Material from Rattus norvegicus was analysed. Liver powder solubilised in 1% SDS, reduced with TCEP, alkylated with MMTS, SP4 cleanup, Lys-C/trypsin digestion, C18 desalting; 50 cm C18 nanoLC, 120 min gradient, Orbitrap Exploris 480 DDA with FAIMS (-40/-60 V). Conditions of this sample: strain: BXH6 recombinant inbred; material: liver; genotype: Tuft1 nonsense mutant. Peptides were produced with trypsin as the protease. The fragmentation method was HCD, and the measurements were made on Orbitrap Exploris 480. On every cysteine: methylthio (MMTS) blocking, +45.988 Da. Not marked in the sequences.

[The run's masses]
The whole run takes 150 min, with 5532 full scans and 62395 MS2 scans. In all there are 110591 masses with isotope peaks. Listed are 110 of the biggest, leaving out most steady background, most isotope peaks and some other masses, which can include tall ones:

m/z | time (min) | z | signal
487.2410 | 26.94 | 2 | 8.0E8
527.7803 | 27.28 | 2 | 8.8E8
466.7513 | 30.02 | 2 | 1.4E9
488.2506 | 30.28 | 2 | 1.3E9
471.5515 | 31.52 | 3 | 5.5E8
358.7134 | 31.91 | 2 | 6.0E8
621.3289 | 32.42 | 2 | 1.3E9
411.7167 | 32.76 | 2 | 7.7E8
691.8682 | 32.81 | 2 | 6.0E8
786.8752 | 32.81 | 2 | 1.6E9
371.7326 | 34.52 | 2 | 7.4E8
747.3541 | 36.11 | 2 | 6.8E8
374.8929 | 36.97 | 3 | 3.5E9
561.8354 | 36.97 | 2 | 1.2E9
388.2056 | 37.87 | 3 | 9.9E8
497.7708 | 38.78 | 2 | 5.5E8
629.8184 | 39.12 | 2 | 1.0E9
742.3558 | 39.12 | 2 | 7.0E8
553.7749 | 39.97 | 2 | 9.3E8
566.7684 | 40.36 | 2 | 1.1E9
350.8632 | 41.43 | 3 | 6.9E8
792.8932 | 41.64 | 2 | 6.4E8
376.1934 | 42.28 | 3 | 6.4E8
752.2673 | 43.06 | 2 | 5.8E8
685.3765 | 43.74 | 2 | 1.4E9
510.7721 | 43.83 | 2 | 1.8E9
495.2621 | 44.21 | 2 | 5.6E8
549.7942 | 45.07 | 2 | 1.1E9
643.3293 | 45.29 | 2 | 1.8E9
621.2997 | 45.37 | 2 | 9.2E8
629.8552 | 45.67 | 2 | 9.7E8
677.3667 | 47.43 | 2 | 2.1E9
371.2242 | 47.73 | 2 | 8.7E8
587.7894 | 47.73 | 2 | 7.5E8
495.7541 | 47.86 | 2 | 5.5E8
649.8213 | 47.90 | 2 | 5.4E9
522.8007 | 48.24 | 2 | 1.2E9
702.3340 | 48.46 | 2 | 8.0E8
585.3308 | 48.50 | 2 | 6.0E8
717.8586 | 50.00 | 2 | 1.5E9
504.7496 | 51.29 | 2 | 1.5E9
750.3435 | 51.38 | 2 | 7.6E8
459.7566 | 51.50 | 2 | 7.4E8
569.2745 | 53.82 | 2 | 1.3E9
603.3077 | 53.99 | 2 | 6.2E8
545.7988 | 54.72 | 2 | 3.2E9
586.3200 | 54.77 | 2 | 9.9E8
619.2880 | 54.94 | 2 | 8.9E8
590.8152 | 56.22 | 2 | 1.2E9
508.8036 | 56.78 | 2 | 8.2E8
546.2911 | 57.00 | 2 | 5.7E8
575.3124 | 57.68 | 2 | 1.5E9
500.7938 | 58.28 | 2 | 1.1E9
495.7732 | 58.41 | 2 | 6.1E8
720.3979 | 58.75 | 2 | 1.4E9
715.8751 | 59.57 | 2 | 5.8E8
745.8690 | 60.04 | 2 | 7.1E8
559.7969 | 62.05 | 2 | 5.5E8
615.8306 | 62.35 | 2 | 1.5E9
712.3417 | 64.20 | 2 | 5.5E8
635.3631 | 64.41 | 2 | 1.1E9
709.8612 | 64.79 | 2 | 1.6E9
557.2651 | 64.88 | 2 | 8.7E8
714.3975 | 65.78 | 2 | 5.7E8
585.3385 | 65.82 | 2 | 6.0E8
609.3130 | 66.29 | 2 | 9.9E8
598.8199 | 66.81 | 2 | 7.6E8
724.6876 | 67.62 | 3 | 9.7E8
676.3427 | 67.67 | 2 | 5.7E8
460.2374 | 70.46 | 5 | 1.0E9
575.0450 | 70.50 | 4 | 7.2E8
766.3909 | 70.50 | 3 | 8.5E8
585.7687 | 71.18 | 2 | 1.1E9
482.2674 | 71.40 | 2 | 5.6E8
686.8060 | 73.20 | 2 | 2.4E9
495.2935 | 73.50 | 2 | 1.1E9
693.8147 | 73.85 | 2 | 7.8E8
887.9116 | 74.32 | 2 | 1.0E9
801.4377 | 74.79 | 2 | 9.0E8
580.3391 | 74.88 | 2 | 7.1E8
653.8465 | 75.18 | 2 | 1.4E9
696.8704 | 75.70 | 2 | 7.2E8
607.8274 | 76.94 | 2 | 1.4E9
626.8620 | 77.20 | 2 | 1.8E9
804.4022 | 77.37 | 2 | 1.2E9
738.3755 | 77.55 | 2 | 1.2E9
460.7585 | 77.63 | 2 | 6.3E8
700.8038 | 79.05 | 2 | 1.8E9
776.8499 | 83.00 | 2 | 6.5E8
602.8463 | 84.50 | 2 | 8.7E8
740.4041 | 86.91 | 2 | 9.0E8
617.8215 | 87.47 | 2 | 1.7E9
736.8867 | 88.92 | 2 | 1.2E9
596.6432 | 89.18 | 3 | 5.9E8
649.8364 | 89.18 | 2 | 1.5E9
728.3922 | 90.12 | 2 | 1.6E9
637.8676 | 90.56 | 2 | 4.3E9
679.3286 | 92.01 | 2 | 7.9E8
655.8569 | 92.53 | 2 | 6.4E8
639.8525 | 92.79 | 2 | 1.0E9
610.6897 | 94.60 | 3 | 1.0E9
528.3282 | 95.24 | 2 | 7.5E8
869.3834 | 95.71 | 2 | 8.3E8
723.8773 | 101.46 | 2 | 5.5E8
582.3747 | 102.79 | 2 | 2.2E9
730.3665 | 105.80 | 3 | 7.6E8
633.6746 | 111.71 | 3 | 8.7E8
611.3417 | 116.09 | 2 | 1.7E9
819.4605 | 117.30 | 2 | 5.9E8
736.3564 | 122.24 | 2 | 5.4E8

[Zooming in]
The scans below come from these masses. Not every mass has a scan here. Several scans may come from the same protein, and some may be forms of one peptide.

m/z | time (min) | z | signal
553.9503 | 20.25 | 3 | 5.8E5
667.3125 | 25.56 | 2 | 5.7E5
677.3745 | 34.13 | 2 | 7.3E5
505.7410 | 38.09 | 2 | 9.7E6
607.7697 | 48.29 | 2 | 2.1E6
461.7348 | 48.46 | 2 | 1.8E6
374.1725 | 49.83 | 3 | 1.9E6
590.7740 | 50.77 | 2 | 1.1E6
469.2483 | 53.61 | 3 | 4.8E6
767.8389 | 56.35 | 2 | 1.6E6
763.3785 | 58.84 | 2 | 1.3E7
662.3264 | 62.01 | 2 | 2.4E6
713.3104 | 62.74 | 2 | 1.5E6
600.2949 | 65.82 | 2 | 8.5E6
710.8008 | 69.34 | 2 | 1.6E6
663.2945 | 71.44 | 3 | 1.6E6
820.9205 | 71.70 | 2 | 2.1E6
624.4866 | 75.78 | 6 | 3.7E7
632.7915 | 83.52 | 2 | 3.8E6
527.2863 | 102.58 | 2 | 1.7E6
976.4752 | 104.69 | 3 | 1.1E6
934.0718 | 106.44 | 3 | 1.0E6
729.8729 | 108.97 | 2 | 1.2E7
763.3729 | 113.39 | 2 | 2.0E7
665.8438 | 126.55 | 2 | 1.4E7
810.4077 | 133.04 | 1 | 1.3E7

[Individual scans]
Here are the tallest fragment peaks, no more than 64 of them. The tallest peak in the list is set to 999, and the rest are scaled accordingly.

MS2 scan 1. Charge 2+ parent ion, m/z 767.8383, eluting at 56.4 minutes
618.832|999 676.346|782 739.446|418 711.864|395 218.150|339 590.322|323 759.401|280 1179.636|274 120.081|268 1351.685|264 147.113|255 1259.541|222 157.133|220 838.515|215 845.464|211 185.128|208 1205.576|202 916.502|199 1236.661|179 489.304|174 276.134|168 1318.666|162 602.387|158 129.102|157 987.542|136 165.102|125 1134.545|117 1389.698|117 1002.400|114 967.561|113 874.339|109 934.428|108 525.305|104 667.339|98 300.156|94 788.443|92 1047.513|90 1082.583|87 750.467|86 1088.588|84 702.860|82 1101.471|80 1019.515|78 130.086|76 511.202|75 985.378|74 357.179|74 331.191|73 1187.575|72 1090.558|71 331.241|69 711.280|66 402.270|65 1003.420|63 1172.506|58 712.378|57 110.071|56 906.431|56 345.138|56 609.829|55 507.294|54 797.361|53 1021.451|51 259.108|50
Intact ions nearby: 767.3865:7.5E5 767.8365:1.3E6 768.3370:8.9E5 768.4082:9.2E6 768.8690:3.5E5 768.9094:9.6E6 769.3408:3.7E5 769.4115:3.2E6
Interpreted peaks:
m/z 147.113: y1
m/z 511.202: y4
m/z 711.280: y6
m/z 874.339: y7
m/z 1002.400: y8
m/z 1101.471: y9
m/z 1172.506: y10
m/z 1259.541: y11
m/z 276.134: b2
m/z 129.102: y1-H2O
m/z 130.086: y1-NH3
m/z 985.378: y8-NH3
m/z 259.108: b2-NH3
m/z 120.081: immonium F
Best candidate: FQSAVQYAECQSK [almost certain, 99%]

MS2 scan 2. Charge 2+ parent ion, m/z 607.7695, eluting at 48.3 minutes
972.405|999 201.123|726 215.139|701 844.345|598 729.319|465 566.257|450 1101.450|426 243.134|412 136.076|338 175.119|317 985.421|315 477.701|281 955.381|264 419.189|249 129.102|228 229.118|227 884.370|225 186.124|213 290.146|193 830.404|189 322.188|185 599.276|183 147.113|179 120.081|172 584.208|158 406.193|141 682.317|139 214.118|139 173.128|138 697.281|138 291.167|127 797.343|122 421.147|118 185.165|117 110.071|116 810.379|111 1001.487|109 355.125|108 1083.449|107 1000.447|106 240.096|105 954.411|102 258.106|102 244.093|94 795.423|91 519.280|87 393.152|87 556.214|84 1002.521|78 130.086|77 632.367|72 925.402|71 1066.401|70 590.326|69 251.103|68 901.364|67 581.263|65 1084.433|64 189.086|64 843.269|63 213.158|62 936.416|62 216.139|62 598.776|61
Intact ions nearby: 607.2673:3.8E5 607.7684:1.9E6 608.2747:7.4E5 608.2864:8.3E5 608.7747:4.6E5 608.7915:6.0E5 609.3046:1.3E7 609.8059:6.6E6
Interpreted peaks:
m/z 175.119: y1
m/z 290.146: y2
m/z 419.189: y3
m/z 566.257: y4
m/z 729.319: y5
m/z 844.345: y6
m/z 972.405: y7
m/z 1101.450: y8
m/z 243.134: b2
m/z 925.402: b7
m/z 955.381: y7-NH3
m/z 477.701: y7-H2O(2+)
m/z 215.139: a2
m/z 244.093: internal-QD
m/z 120.081: immonium F
m/z 136.076: immonium Y
Best candidate: IEQDYFEDR [almost certain, 99%]
Another precursor seems to contribute: DITSDTSGDFR, charge 2, m/z 607.27; its peaks: b2 229.118, y2 322.188, y5 581.263, y6 682.317, y7 797.343, y8 884.370, y9 985.421

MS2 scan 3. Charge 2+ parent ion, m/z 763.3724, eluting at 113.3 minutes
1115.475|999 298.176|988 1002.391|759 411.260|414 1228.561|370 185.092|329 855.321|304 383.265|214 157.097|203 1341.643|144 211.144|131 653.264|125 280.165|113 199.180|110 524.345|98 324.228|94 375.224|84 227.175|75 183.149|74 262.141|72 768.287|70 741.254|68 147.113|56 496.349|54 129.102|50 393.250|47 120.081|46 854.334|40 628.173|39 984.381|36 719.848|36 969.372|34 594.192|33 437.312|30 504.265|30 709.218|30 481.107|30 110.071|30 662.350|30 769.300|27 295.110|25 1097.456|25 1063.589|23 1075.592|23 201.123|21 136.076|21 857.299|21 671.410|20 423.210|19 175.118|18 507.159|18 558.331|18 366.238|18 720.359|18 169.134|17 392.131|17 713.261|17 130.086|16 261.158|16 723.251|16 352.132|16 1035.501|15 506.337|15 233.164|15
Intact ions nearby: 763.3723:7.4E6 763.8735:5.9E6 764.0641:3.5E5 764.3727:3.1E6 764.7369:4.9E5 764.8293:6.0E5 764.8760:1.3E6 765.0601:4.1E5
Interpreted peaks:
m/z 147.113: y1
m/z 262.141: y2
m/z 375.224: y3
m/z 504.265: y4
m/z 653.264: y5
m/z 768.287: y6
m/z 855.321: y7
m/z 1002.391: y8
m/z 1115.475: y9
m/z 1228.561: y10
m/z 1341.643: y11
m/z 719.848: y12(2+)
m/z 185.092: b2
m/z 298.176: b3
m/z 411.260: b4
m/z 524.345: b5
m/z 671.410: b6
m/z 129.102: y1-H2O
m/z 130.086: y1-NH3
m/z 984.381: y8-H2O
m/z 1097.456: y9-H2O
m/z 280.165: b3-H2O
m/z 393.250: b4-H2O
m/z 506.337: b5-H2O
m/z 157.097: a2
m/z 383.265: a4
m/z 496.349: a5
m/z 183.149: internal-PL-CO
m/z 199.180: internal-LI-CO
m/z 211.144: internal-PL
m/z 227.175: internal-LI
m/z 233.164: internal-IF-CO
m/z 261.158: internal-IF
m/z 324.228: internal-PLI
m/z 392.131: internal-CEL
m/z 437.312: internal-PLII
m/z 481.107: internal-SDCE
m/z 507.159: internal-DCEL
m/z 120.081: immonium F
Best candidate: SPLIIFSDCELDK [almost certain, 99%]

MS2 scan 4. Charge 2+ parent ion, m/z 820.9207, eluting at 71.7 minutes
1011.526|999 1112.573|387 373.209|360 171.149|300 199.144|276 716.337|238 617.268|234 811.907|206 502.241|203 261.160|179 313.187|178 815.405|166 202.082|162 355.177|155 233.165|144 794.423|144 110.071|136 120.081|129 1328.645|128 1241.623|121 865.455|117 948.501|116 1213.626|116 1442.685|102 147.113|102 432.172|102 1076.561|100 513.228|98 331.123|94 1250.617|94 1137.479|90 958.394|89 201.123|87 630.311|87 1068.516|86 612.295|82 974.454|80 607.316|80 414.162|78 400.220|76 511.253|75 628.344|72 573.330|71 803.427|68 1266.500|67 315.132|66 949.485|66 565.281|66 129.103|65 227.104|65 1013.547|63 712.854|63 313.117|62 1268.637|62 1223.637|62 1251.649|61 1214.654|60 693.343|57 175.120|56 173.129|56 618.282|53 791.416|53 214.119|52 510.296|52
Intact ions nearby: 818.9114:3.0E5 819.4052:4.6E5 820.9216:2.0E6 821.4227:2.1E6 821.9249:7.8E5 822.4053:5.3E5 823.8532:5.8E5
Interpreted peaks:
m/z 147.113: y1
m/z 373.209: y3
m/z 573.330: y5
m/z 948.501: y8
m/z 1076.561: y9
m/z 1213.626: y10
m/z 607.316: y10(2+)
m/z 315.132: b3
m/z 565.281: b5
m/z 693.343: b6
m/z 1068.516: b9
m/z 1268.637: b11
m/z 129.103: y1-H2O
m/z 1250.617: b11-H2O
m/z 811.907: precursor-H2O(2+)
m/z 110.071: immonium H
m/z 120.081: immonium F
Best candidate: EANIHQFIDSLPEK [almost certain, 99%]

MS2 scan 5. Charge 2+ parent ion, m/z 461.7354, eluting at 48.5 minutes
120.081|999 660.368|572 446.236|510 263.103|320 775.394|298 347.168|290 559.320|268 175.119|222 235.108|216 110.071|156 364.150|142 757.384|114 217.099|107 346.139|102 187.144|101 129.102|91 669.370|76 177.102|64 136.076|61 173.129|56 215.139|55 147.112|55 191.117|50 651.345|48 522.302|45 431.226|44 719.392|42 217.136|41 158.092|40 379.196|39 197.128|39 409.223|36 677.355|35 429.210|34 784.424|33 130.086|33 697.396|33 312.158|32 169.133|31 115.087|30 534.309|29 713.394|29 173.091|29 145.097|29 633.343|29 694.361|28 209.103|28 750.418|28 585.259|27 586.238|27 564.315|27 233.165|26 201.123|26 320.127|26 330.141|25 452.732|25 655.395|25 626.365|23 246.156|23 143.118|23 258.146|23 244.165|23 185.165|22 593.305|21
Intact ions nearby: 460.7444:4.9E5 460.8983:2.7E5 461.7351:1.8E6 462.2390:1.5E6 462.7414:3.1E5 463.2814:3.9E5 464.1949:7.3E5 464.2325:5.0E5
Interpreted peaks:
m/z 175.119: y1
m/z 347.168: y3
m/z 446.236: y4
m/z 559.320: y5
m/z 660.368: y6
m/z 775.394: y7
m/z 263.103: b2
m/z 364.150: b3
m/z 158.092: y1-NH3
m/z 330.141: y3-NH3
m/z 429.210: y4-NH3
m/z 757.384: y7-H2O
m/z 379.196: y7-H2O(2+)
m/z 346.139: b3-H2O
m/z 235.108: a2
m/z 452.732: precursor-H2O(2+)
m/z 187.144: internal-TL-CO
m/z 197.128: internal-TL-H2O
m/z 215.139: internal-TL
m/z 120.081: immonium F
Best candidate: FDTLVGDR [almost certain, 99%]

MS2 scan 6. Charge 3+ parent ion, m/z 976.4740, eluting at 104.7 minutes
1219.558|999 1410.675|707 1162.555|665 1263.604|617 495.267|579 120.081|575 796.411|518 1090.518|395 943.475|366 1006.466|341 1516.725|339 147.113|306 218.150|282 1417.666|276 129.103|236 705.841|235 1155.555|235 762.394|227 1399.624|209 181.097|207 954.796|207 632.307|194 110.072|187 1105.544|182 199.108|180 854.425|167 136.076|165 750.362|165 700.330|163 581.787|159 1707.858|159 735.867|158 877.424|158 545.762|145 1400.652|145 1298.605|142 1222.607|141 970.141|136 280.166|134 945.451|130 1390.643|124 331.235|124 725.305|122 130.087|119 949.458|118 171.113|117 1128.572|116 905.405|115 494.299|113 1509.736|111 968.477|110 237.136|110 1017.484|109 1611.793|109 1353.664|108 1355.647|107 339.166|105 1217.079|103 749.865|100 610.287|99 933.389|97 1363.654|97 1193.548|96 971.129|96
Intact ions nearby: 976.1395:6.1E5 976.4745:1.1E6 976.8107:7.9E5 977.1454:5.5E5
Interpreted peaks:
m/z 147.113: y1
m/z 218.150: y2
m/z 331.235: y3
m/z 494.299: y4
m/z 762.394: y6
m/z 877.424: y7
m/z 1006.466: y8
m/z 1105.544: y9
m/z 1162.555: y10
m/z 581.787: y10(2+)
m/z 1263.604: y11
m/z 632.307: y11(2+)
m/z 1410.675: y12
m/z 705.841: y12(2+)
m/z 1509.736: y13
m/z 1707.858: y15
m/z 854.425: y15(2+)
m/z 1355.647: b23(2+)
m/z 129.103: y1-H2O
m/z 130.087: y1-NH3
m/z 339.166: b3-NH3
m/z 495.267: b4-NH3
m/z 796.411: b7-NH3
m/z 943.475: b8-NH3
m/z 1017.484: b18-NH3(2+)
m/z 171.113: internal-PT-CO
m/z 181.097: internal-PT-H2O
m/z 199.108: internal-PT
m/z 110.072: immonium H
m/z 120.081: immonium F
m/z 136.076: immonium Y
Best candidate: QVQRPGFFMEPTVFTGVEDHMYLAK [highly likely, 90%]

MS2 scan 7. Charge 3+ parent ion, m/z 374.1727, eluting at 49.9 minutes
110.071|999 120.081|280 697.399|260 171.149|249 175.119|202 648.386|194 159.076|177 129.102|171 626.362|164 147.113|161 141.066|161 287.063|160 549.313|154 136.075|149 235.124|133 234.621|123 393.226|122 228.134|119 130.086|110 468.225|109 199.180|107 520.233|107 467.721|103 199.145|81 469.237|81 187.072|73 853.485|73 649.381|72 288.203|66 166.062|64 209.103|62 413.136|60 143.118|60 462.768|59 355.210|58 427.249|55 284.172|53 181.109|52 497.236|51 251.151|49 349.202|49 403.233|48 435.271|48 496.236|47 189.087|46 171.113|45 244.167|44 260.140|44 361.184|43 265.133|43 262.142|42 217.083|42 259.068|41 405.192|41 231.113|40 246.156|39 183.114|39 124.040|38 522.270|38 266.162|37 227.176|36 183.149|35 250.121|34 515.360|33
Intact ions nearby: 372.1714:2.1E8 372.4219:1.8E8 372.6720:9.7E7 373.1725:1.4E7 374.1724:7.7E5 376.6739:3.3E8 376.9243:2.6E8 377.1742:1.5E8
Interpreted peaks:
m/z 175.119: y1
m/z 288.203: y2
m/z 435.271: y3
m/z 549.313: y4
m/z 648.386: y5
m/z 393.226: y6(2+)
m/z 467.721: y7(2+)
m/z 187.072: b2
m/z 159.076: a2
m/z 361.184: internal-VNF
m/z 110.071: immonium H
m/z 120.081: immonium F
m/z 468.225: y7(2+) M+1
Best candidate: GECHVNFIR [almost certain, 99%]
Another precursor seems to contribute: VVAGVASALAHK, charge 3, m/z 374.89; its peaks: y1 147.113, b2 199.145, y2 284.172, y3 355.210, y6 626.362, y7 697.399, y9 853.485

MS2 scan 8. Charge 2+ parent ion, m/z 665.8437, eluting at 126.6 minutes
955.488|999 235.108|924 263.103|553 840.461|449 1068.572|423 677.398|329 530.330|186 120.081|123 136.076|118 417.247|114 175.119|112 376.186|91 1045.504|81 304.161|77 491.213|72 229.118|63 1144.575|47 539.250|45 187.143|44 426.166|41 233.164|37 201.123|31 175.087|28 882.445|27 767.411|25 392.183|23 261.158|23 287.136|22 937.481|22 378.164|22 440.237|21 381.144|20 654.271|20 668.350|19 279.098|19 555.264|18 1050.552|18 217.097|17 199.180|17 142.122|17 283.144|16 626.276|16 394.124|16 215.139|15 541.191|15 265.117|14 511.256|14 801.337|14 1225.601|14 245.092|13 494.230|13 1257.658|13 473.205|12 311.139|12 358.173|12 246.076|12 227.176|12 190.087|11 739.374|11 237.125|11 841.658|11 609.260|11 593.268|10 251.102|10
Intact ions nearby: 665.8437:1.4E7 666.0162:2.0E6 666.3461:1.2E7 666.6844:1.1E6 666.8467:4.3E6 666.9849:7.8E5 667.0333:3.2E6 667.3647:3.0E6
Interpreted peaks:
m/z 175.119: y1
m/z 304.161: y2
m/z 417.247: y3
m/z 530.330: y4
m/z 677.398: y5
m/z 840.461: y6
m/z 955.488: y7
m/z 1068.572: y8
m/z 263.103: b2
m/z 376.186: b3
m/z 491.213: b4
m/z 654.271: b5
m/z 801.337: b6
m/z 287.136: y2-NH3
m/z 937.481: y7-H2O
m/z 1050.552: y8-H2O
m/z 245.092: b2-H2O
m/z 358.173: b3-H2O
m/z 473.205: b4-H2O
m/z 235.108: a2
m/z 199.180: internal-LI-CO
m/z 201.123: internal-ID-CO
m/z 227.176: internal-LI
m/z 229.118: internal-ID
m/z 233.164: internal-FI-CO
m/z 251.102: internal-DY-CO
m/z 261.158: internal-FI
m/z 279.098: internal-DY
m/z 283.144: internal-YF-CO
m/z 311.139: internal-YF
m/z 392.183: internal-IDY
m/z 426.166: internal-DYF
m/z 539.250: internal-FIDY
m/z 120.081: immonium F
m/z 136.076: immonium Y
Best candidate: DFIDYFLIER [almost certain, 99%]

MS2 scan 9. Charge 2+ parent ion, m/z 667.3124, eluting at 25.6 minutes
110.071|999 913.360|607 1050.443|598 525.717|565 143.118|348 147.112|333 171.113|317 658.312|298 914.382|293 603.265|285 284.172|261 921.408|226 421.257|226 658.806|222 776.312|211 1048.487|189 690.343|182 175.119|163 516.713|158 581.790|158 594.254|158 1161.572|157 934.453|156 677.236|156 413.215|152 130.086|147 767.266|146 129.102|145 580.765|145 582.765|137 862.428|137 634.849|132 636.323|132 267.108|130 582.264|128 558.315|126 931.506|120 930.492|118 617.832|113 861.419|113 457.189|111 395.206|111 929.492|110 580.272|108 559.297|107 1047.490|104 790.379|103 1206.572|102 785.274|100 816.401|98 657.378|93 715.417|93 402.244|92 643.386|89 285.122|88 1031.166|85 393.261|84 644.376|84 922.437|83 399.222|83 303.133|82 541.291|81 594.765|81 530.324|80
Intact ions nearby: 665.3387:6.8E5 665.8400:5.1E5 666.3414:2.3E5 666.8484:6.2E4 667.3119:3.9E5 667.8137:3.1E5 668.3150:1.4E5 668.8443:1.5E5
Interpreted peaks:
m/z 147.112: y1
m/z 284.172: y2
m/z 413.215: y3
m/z 677.236: y5
m/z 776.312: y6
m/z 913.360: y7
m/z 457.189: y7(2+)
m/z 525.717: y8(2+)
m/z 582.264: y9(2+)
m/z 171.113: b2
m/z 421.257: b4
m/z 558.315: b5
m/z 657.378: b6
m/z 921.408: b8
m/z 1050.443: b9
m/z 594.254: b10(2+)
m/z 129.102: y1-H2O
m/z 130.086: y1-NH3
m/z 395.206: y3-H2O
m/z 516.713: b9-H2O(2+)
m/z 143.118: a2
m/z 393.261: a4
m/z 530.324: a5
m/z 658.312: precursor-H2O(2+)
m/z 658.806: precursor-NH3(2+)
m/z 267.108: internal-EH
m/z 110.071: immonium H
m/z 582.765: y9(2+) M+1
Best candidate: GIIHHVCDEHK [almost certain, 99%]

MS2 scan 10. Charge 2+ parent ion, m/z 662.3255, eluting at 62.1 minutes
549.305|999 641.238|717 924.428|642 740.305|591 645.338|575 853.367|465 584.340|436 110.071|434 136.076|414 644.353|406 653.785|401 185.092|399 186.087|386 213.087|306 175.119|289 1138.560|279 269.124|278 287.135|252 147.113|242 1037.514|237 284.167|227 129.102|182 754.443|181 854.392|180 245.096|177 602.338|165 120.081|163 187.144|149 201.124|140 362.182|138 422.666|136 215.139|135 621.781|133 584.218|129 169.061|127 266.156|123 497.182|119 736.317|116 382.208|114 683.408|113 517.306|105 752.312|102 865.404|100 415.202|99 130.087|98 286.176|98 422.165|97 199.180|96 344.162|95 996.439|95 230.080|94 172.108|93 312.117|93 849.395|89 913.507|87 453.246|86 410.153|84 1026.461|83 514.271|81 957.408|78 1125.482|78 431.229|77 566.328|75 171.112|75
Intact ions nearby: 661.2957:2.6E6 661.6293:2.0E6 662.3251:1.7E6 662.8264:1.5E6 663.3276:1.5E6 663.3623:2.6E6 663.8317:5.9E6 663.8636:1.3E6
Interpreted peaks:
m/z 147.113: y1
m/z 410.153: y4
m/z 497.182: y5
m/z 584.218: y6
m/z 641.238: y7
m/z 740.305: y8
m/z 924.428: y10
m/z 1037.514: y11
m/z 1138.560: y12
m/z 186.087: b2
m/z 287.135: b3
m/z 584.340: b6
m/z 683.408: b7
m/z 129.102: y1-H2O
m/z 130.087: y1-NH3
m/z 312.117: y7-H2O(2+)
m/z 169.061: b2-NH3
m/z 269.124: b3-H2O
m/z 382.208: b4-H2O
m/z 453.246: b5-H2O
m/z 566.328: b6-H2O
m/z 286.176: internal-TLA
Best candidate: GQTLALVGSSGCGK [almost certain, 99%]

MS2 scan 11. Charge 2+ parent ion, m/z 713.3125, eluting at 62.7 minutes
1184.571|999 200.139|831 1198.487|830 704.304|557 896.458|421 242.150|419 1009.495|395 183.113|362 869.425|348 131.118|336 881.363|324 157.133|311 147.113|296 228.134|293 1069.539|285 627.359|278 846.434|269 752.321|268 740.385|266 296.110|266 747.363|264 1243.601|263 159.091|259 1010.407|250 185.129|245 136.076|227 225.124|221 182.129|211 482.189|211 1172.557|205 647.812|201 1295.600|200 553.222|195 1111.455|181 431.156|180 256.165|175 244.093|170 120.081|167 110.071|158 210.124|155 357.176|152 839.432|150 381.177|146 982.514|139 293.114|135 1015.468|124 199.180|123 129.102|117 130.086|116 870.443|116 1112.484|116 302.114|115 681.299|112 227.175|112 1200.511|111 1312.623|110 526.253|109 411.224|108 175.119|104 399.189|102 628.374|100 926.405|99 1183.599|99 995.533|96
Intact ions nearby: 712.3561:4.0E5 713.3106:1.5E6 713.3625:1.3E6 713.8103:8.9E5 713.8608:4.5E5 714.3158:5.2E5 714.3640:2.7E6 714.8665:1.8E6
Interpreted peaks:
m/z 147.113: y1
m/z 296.110: y2
m/z 482.189: y3
m/z 553.222: y4
m/z 752.321: y6
m/z 881.363: y7
m/z 1010.407: y8
m/z 1111.455: y9
m/z 1198.487: y10
m/z 228.134: b2
m/z 129.102: y1-H2O
m/z 130.086: y1-NH3
m/z 210.124: b2-H2O
m/z 399.189: b4-NH3
m/z 200.139: a2
m/z 704.304: precursor-H2O(2+)
m/z 159.091: immonium W
Best candidate: QVSTEEAQAWCK [almost certain, 99%]

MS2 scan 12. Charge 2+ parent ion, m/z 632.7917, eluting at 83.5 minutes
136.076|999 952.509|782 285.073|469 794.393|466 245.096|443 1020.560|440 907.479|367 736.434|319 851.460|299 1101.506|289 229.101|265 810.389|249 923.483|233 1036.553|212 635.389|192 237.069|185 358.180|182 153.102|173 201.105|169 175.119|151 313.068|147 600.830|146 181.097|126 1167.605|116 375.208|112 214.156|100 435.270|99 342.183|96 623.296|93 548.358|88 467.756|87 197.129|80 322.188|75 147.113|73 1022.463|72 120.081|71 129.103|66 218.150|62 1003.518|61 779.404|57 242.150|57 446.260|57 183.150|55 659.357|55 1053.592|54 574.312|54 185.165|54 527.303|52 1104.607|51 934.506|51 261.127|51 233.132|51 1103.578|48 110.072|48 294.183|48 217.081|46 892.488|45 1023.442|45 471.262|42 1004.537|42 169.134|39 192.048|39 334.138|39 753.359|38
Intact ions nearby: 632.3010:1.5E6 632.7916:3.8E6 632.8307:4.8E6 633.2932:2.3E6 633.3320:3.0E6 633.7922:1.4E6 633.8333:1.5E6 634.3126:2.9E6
Interpreted peaks:
m/z 175.119: y1
m/z 322.188: y2
m/z 435.270: y3
m/z 548.358: y4
m/z 635.389: y5
m/z 736.434: y6
m/z 851.460: y7
m/z 952.509: y8
m/z 1101.506: y9
m/z 313.068: b2
m/z 934.506: y8-H2O
m/z 467.756: y8-H2O(2+)
m/z 285.073: a2
m/z 217.081: internal-TD
m/z 120.081: immonium F
m/z 136.076: immonium Y
Best candidate: YCTDTSIIFR [almost certain, 99%]

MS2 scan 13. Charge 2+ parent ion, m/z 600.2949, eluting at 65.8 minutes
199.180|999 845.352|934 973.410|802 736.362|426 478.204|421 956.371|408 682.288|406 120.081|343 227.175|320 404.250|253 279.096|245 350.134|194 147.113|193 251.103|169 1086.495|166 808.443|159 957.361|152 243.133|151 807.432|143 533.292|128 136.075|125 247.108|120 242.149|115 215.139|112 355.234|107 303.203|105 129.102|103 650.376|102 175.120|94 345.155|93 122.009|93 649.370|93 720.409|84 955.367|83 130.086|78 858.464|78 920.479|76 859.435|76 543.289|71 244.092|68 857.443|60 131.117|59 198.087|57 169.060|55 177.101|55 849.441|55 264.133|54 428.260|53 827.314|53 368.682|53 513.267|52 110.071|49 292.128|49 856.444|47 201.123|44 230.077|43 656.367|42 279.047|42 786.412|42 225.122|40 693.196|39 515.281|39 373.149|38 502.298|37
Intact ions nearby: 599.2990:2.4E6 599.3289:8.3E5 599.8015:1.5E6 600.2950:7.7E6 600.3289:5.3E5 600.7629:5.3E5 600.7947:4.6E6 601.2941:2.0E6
Interpreted peaks:
m/z 147.113: y1
m/z 303.203: y3
m/z 404.250: y4
m/z 533.292: y5
m/z 682.288: y6
m/z 845.352: y7
m/z 973.410: y8
m/z 1086.495: y9
m/z 227.175: b2
m/z 355.234: b3
m/z 129.102: y1-H2O
m/z 130.086: y1-NH3
m/z 515.281: y5-H2O
m/z 478.204: y8-H2O(2+)
m/z 199.180: a2
m/z 242.149: internal-LQ
m/z 264.133: internal-QY-CO
m/z 279.047: internal-CE
m/z 292.128: internal-QY
m/z 136.075: immonium Y
Best candidate: LLQYCETGVK [almost certain, 99%]
Another precursor seems to contribute: EGGFSAFNQLK, charge 2, m/z 599.30; its peaks: b3 244.092, y4 502.298, y5 649.370, y7 807.432

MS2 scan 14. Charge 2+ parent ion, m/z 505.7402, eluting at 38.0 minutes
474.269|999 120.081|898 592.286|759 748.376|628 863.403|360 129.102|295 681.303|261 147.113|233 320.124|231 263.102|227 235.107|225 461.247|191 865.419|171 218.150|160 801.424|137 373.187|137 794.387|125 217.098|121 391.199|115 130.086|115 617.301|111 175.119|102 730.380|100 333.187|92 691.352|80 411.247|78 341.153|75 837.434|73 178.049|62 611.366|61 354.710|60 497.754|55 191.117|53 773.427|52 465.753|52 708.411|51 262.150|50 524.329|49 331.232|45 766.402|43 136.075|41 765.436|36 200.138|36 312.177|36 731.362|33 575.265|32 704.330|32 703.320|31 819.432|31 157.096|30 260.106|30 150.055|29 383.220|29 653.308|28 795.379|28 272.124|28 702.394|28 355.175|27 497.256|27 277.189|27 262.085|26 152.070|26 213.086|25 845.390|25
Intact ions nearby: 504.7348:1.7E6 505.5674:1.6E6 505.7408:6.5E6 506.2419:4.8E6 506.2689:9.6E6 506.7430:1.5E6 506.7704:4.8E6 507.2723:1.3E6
Interpreted peaks:
m/z 175.119: y1
m/z 592.286: y5
m/z 691.352: y6
m/z 748.376: y7
m/z 863.403: y8
m/z 263.102: b2
m/z 320.124: b3
m/z 575.265: y5-NH3
m/z 845.390: y8-H2O
m/z 235.107: a2
m/z 129.102: internal-GV-CO
m/z 157.096: internal-GV
m/z 272.124: internal-DGV
m/z 120.081: immonium F
Best candidate: FDGVM(+15.99)QAAR [almost certain, 98%]
Another precursor seems to contribute: RFTM(+15.99)ELAK, charge 2, m/z 506.27; its peaks: y1 147.113, y2 218.150, y3 331.232, b5 681.303, b6 794.387, b7 865.419

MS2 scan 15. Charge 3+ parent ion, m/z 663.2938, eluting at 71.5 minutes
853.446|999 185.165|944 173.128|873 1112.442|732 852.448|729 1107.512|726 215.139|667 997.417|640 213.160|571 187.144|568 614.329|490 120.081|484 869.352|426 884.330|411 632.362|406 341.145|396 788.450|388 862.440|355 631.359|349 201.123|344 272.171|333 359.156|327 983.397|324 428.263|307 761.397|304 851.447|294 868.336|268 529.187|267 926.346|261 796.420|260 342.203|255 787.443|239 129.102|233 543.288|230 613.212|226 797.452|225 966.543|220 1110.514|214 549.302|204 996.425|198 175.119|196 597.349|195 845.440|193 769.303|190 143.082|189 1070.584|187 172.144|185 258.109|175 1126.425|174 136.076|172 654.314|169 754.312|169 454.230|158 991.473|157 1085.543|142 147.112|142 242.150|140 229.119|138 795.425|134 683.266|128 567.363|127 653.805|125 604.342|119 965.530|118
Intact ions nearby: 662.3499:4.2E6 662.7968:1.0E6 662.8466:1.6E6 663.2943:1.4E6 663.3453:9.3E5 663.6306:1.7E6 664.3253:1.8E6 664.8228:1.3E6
Interpreted peaks:
m/z 175.119: y1
m/z 272.171: y2
m/z 428.263: y4
m/z 543.288: y5
m/z 614.329: y6
m/z 761.397: y7
m/z 862.440: y8
m/z 991.473: y9
m/z 869.352: y17(2+)
m/z 529.187: b4
m/z 683.266: b6
m/z 754.312: b7
m/z 926.346: b9
m/z 1126.425: b11
m/z 258.109: internal-GAE
m/z 341.145: internal-PGAD
m/z 359.156: internal-GAET
m/z 120.081: immonium F
Best candidate: HLCEPGADGAETFADGVPR [almost certain, 99%]

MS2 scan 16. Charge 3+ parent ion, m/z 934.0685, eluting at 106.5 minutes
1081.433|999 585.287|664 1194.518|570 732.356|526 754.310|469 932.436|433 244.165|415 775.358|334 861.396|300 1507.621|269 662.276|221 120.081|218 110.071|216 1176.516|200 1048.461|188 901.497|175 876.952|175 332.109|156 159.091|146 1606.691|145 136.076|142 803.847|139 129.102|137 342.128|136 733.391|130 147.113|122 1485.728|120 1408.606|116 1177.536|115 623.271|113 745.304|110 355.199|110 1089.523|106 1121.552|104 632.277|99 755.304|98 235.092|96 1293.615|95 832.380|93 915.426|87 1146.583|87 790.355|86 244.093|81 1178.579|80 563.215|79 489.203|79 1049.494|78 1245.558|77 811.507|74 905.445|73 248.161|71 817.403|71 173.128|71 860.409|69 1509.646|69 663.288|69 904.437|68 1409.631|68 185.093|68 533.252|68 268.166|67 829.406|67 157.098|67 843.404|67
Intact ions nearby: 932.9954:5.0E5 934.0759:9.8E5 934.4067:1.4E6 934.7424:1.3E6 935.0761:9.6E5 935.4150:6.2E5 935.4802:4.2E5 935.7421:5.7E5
Interpreted peaks:
m/z 147.113: y1
m/z 244.165: y2
m/z 585.287: y5
m/z 732.356: y6
m/z 861.396: y7
m/z 932.436: y8
m/z 1081.433: y9
m/z 1194.518: y10
m/z 1408.606: y12
m/z 563.215: b4
m/z 662.276: b5
m/z 775.358: b6
m/z 832.380: b7
m/z 1048.461: b9
m/z 1176.516: b10
m/z 632.277: b11(2+)
m/z 1507.621: b13
m/z 754.310: b13(2+)
m/z 1606.691: b14
m/z 803.847: b14(2+)
m/z 129.102: y1-H2O
m/z 355.199: y3-H2O
m/z 915.426: b8-H2O
m/z 623.271: b11-H2O(2+)
m/z 745.304: b13-H2O(2+)
m/z 235.092: a2
m/z 244.093: internal-DQ
m/z 332.109: internal-SED
m/z 342.128: internal-PDE
m/z 110.071: immonium H
m/z 120.081: immonium F
m/z 136.076: immonium Y
Best candidate: LCYHVLGTDQSEDVLCAEFPDEPK [almost certain, 99%]

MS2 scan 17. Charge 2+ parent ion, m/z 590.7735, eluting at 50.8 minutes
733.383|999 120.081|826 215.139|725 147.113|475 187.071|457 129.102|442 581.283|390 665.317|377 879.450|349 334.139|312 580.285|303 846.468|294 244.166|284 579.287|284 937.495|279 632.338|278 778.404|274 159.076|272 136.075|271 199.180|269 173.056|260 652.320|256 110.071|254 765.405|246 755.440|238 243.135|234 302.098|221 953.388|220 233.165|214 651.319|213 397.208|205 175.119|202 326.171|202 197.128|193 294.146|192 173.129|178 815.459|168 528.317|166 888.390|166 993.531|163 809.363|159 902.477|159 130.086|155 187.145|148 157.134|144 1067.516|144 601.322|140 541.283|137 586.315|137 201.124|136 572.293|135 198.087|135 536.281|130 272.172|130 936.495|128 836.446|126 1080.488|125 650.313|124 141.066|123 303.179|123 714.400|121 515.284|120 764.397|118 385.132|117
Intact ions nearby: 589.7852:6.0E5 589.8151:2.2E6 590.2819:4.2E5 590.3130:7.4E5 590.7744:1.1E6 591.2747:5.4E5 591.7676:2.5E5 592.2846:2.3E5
Interpreted peaks:
m/z 147.113: y1
m/z 294.146: y2
m/z 536.281: y4
m/z 665.317: y5
m/z 778.404: y6
m/z 879.450: y7
m/z 173.056: b2
m/z 302.098: b3
m/z 129.102: y1-H2O
m/z 130.086: y1-NH3
m/z 601.322: y5-CH4SO
m/z 714.400: y6-CH4SO
m/z 385.132: b4-H2O
Best candidate: DGETLEELM(+15.99)K [almost certain, 99%]

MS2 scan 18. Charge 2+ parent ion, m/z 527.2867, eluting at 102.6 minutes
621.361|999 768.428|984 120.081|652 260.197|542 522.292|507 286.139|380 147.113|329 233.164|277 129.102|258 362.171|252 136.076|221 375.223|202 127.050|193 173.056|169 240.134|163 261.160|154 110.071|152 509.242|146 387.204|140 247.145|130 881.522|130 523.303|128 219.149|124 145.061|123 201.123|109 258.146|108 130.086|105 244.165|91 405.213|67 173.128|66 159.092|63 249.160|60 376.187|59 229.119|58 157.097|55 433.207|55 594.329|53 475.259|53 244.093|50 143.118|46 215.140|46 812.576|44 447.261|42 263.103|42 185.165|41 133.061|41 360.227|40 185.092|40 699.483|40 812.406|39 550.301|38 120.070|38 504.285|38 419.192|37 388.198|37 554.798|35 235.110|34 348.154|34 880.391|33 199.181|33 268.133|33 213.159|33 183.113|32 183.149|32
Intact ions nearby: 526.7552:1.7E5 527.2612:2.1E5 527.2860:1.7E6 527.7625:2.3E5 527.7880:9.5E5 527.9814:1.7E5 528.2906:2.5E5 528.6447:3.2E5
Interpreted peaks:
m/z 147.113: y1
m/z 260.197: y2
m/z 375.223: y3
m/z 522.292: y4
m/z 621.361: y5
m/z 768.428: y6
m/z 173.056: b2
m/z 286.139: b3
m/z 433.207: b4
m/z 129.102: y1-H2O
m/z 130.086: y1-NH3
m/z 504.285: y4-H2O
m/z 145.061: a2
m/z 258.146: a3
m/z 405.213: a4
m/z 201.123: internal-DL-CO
m/z 219.149: internal-FV-CO
m/z 229.119: internal-DL
m/z 233.164: internal-LF-CO
m/z 247.145: internal-FV
m/z 261.160: internal-LF
m/z 263.103: internal-FD
m/z 360.227: internal-LFV
m/z 362.171: internal-VFD
m/z 376.187: internal-DLF
m/z 475.259: internal-DLFV
m/z 509.242: internal-FVFD
m/z 120.081: immonium F
Best candidate: GDLFVFDLK [almost certain, 99%]

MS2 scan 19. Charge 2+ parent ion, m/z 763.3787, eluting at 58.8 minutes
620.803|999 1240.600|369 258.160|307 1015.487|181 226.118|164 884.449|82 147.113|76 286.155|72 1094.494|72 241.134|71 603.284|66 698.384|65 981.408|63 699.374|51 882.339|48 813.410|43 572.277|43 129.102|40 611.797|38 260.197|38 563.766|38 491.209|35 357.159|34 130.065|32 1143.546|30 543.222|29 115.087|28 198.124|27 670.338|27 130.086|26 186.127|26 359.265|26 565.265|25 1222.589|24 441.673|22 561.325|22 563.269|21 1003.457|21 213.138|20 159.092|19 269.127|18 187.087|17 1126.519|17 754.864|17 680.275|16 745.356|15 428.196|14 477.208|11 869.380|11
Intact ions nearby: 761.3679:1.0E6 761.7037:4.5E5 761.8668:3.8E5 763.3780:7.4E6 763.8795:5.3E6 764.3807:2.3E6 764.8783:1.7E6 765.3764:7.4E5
Interpreted peaks:
m/z 147.113: y1
m/z 260.197: y2
m/z 359.265: y3
m/z 561.325: y5
m/z 698.384: y6
m/z 813.410: y7
m/z 884.449: y8
m/z 1015.487: y9
m/z 1143.546: y10
m/z 572.277: y10(2+)
m/z 1240.600: y11
m/z 620.803: y11(2+)
m/z 670.338: y12(2+)
m/z 286.155: b2
m/z 129.102: y1-H2O
m/z 130.086: y1-NH3
m/z 1126.519: y10-NH3
m/z 563.269: y10-H2O(2+)
m/z 563.766: y10-NH3(2+)
m/z 1222.589: y11-H2O
m/z 611.797: y11-H2O(2+)
m/z 258.160: a2
m/z 754.864: precursor-NH3(2+)
m/z 198.124: internal-PQ-CO
m/z 226.118: internal-PQ
m/z 357.159: internal-PQM
m/z 428.196: internal-PQMA
m/z 543.222: internal-PQMAD
m/z 159.092: immonium W
Best candidate: WVPQMADHSDVLK [almost certain, 99%]

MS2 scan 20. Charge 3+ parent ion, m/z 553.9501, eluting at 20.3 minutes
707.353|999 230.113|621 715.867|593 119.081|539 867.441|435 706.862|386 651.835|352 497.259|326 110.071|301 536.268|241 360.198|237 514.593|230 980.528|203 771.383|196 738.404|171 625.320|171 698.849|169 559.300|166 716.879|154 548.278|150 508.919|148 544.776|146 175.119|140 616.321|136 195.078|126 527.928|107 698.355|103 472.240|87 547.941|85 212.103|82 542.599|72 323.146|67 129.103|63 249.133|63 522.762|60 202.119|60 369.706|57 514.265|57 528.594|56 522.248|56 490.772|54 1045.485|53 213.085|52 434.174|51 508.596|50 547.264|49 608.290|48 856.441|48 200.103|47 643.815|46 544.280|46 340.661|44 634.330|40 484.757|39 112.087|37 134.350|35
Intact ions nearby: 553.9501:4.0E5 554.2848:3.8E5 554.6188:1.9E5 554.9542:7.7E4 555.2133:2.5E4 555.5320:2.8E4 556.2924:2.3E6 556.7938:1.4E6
Interpreted peaks:
m/z 175.119: y1
m/z 360.198: y3
m/z 497.259: y4
m/z 249.133: y4(2+)
m/z 625.320: y5
m/z 738.404: y6
m/z 369.706: y6(2+)
m/z 867.441: y7
m/z 980.528: y8
m/z 490.772: y8(2+)
m/z 559.300: y9(2+)
m/z 616.321: y10(2+)
m/z 651.835: y11(2+)
m/z 715.867: y12(2+)
m/z 230.113: b2
m/z 340.661: b6(2+)
m/z 608.290: y5-NH3
m/z 706.862: y12-H2O(2+)
m/z 707.353: y12-NH3(2+)
m/z 771.383: y13-NH3(2+)
m/z 212.103: b2-H2O
m/z 213.085: b2-NH3
m/z 202.119: a2
m/z 547.941: precursor-H2O(3+)
m/z 548.278: precursor-NH3(3+)
m/z 200.103: internal-QA
m/z 323.146: internal-ANH
m/z 110.071: immonium H
m/z 112.087: immonium R-NH3
Best candidate: TQQANHIELQHGQR [almost certain, 99%]

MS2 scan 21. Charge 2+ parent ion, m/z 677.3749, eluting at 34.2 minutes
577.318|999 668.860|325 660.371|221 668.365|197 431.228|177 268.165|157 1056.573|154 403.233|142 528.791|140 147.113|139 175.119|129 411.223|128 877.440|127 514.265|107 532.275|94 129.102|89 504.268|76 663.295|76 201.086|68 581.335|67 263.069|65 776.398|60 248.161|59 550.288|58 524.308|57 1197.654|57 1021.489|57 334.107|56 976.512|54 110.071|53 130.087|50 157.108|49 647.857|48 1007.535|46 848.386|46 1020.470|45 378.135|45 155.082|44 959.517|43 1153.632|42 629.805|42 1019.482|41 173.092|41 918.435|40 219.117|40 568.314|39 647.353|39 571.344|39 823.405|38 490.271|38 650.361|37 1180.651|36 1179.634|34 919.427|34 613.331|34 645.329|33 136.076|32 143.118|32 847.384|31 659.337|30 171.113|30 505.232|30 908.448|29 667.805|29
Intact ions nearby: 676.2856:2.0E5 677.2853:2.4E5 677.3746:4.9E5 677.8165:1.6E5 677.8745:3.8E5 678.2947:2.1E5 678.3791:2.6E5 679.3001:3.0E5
Interpreted peaks:
m/z 175.119: y1
m/z 1197.654: y11
m/z 1179.634: b11
m/z 157.108: y1-H2O
m/z 668.365: precursor-H2O(2+)
m/z 668.860: precursor-NH3(2+)
m/z 110.071: immonium H
m/z 136.076: immonium Y
Best candidate: RPEAAALGLYHR [about even, 45%]
Another precursor seems to contribute: EAPPMEKPEVVK, charge 2, m/z 677.36; its peaks: y1 147.113, b2 201.086, y5 571.344, y8 959.517, y9 1056.573, y10 1153.632

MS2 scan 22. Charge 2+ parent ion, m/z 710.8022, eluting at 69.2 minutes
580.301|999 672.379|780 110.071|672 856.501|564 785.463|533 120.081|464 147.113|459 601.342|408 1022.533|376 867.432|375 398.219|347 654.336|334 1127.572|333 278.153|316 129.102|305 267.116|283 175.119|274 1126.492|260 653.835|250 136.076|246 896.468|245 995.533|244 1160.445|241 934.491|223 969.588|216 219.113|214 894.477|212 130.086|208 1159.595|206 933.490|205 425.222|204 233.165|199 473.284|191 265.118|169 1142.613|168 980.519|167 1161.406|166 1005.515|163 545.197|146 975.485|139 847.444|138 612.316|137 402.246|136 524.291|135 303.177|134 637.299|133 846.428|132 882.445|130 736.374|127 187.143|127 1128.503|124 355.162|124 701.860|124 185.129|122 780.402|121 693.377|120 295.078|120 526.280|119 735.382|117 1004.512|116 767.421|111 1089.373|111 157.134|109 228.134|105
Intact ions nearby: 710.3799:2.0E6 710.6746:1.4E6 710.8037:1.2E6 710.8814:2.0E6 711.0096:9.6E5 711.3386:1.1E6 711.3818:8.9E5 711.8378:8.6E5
Interpreted peaks:
m/z 175.119: y1
m/z 637.299: y5
m/z 736.374: y6
m/z 1128.503: y10
m/z 265.118: a2
m/z 136.076: immonium Y
Best candidate: EYACTAVDM(+15.99)ISR [highly likely, 90%]
Another precursor seems to contribute: IFHQQLEVFMK, charge 2, m/z 710.38; its peaks: y1 147.113, y2 278.153, b3 398.219, y3 425.222, y4 524.291, b4 526.280, b5 654.336, b6 767.421, y7 894.477, b7 896.468, b8 995.533, y8 1022.533, y9 1159.595

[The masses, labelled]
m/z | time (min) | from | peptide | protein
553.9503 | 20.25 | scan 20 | TQQANHIELQHGQR | Manba
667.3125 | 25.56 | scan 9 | GIIHHVCDEHK | Deptor
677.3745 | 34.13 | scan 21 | RPEAAALGLYHR (only a guess) | Ccdc51, if the peptide is right
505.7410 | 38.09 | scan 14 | FDGVM(+15.99)QAAR | Hmgcl
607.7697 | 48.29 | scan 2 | IEQDYFEDR | Mtx2
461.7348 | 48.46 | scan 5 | FDTLVGDR | Abcb4
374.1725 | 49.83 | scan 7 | GECHVNFIR | Manba
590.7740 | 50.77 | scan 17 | DGETLEELM(+15.99)K | Pls3
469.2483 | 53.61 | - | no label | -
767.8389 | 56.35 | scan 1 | FQSAVQYAECQSK | Manba
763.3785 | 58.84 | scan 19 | WVPQMADHSDVLK | Hmgcl
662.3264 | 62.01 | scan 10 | GQTLALVGSSGCGK | Abcb4
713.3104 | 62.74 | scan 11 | QVSTEEAQAWCK | Rab9a
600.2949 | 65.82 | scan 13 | LLQYCETGVK | Aldh1l2
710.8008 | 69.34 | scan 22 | EYACTAVDM(+15.99)ISR | Gpd2
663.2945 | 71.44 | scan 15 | HLCEPGADGAETFADGVPR | Chd4
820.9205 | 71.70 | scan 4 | EANIHQFIDSLPEK | a variant or close relative of Abcb4
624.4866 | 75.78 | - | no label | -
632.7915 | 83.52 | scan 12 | YCTDTSIIFR | Pepd
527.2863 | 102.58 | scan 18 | GDLFVFDLK | Manba
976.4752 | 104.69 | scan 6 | QVQRPGFFMEPTVFTGVEDHMYLAK | Aldh1l2
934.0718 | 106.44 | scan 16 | LCYHVLGTDQSEDVLCAEFPDEPK | Prep
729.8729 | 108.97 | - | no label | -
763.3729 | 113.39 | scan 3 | SPLIIFSDCELDK | Aldh1l2
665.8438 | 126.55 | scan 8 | DFIDYFLIER | Cyp2c13
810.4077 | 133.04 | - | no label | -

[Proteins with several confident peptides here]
- Scans 1, 7, 18 and 20: 4 peptides of Beta-mannosidase (Manba, Q4FZV0). These scans cover residues 144-156, 174-182, 260-273 and 812-820 of its 881 residues.
- Scans 3, 6 and 13: 3 peptides of 10-formyltetrahydrofolate dehydrogenase (Aldh1l2, A0A8I5ZRH3). These scans cover residues 699-711, 779-788 and 799-823 of its 923 residues.
- Scans 4, 5 and 10: 3 peptides of Phosphatidylcholine translocator ABCB4 (Abcb4, Q08201) or of its close relatives.
- Scans 14 and 19: 2 peptides of Hydroxymethylglutaryl-CoA lyase, mitochondrial (Hmgcl, P97519). These scans cover residues 81-93 and 150-158 of its 325 residues.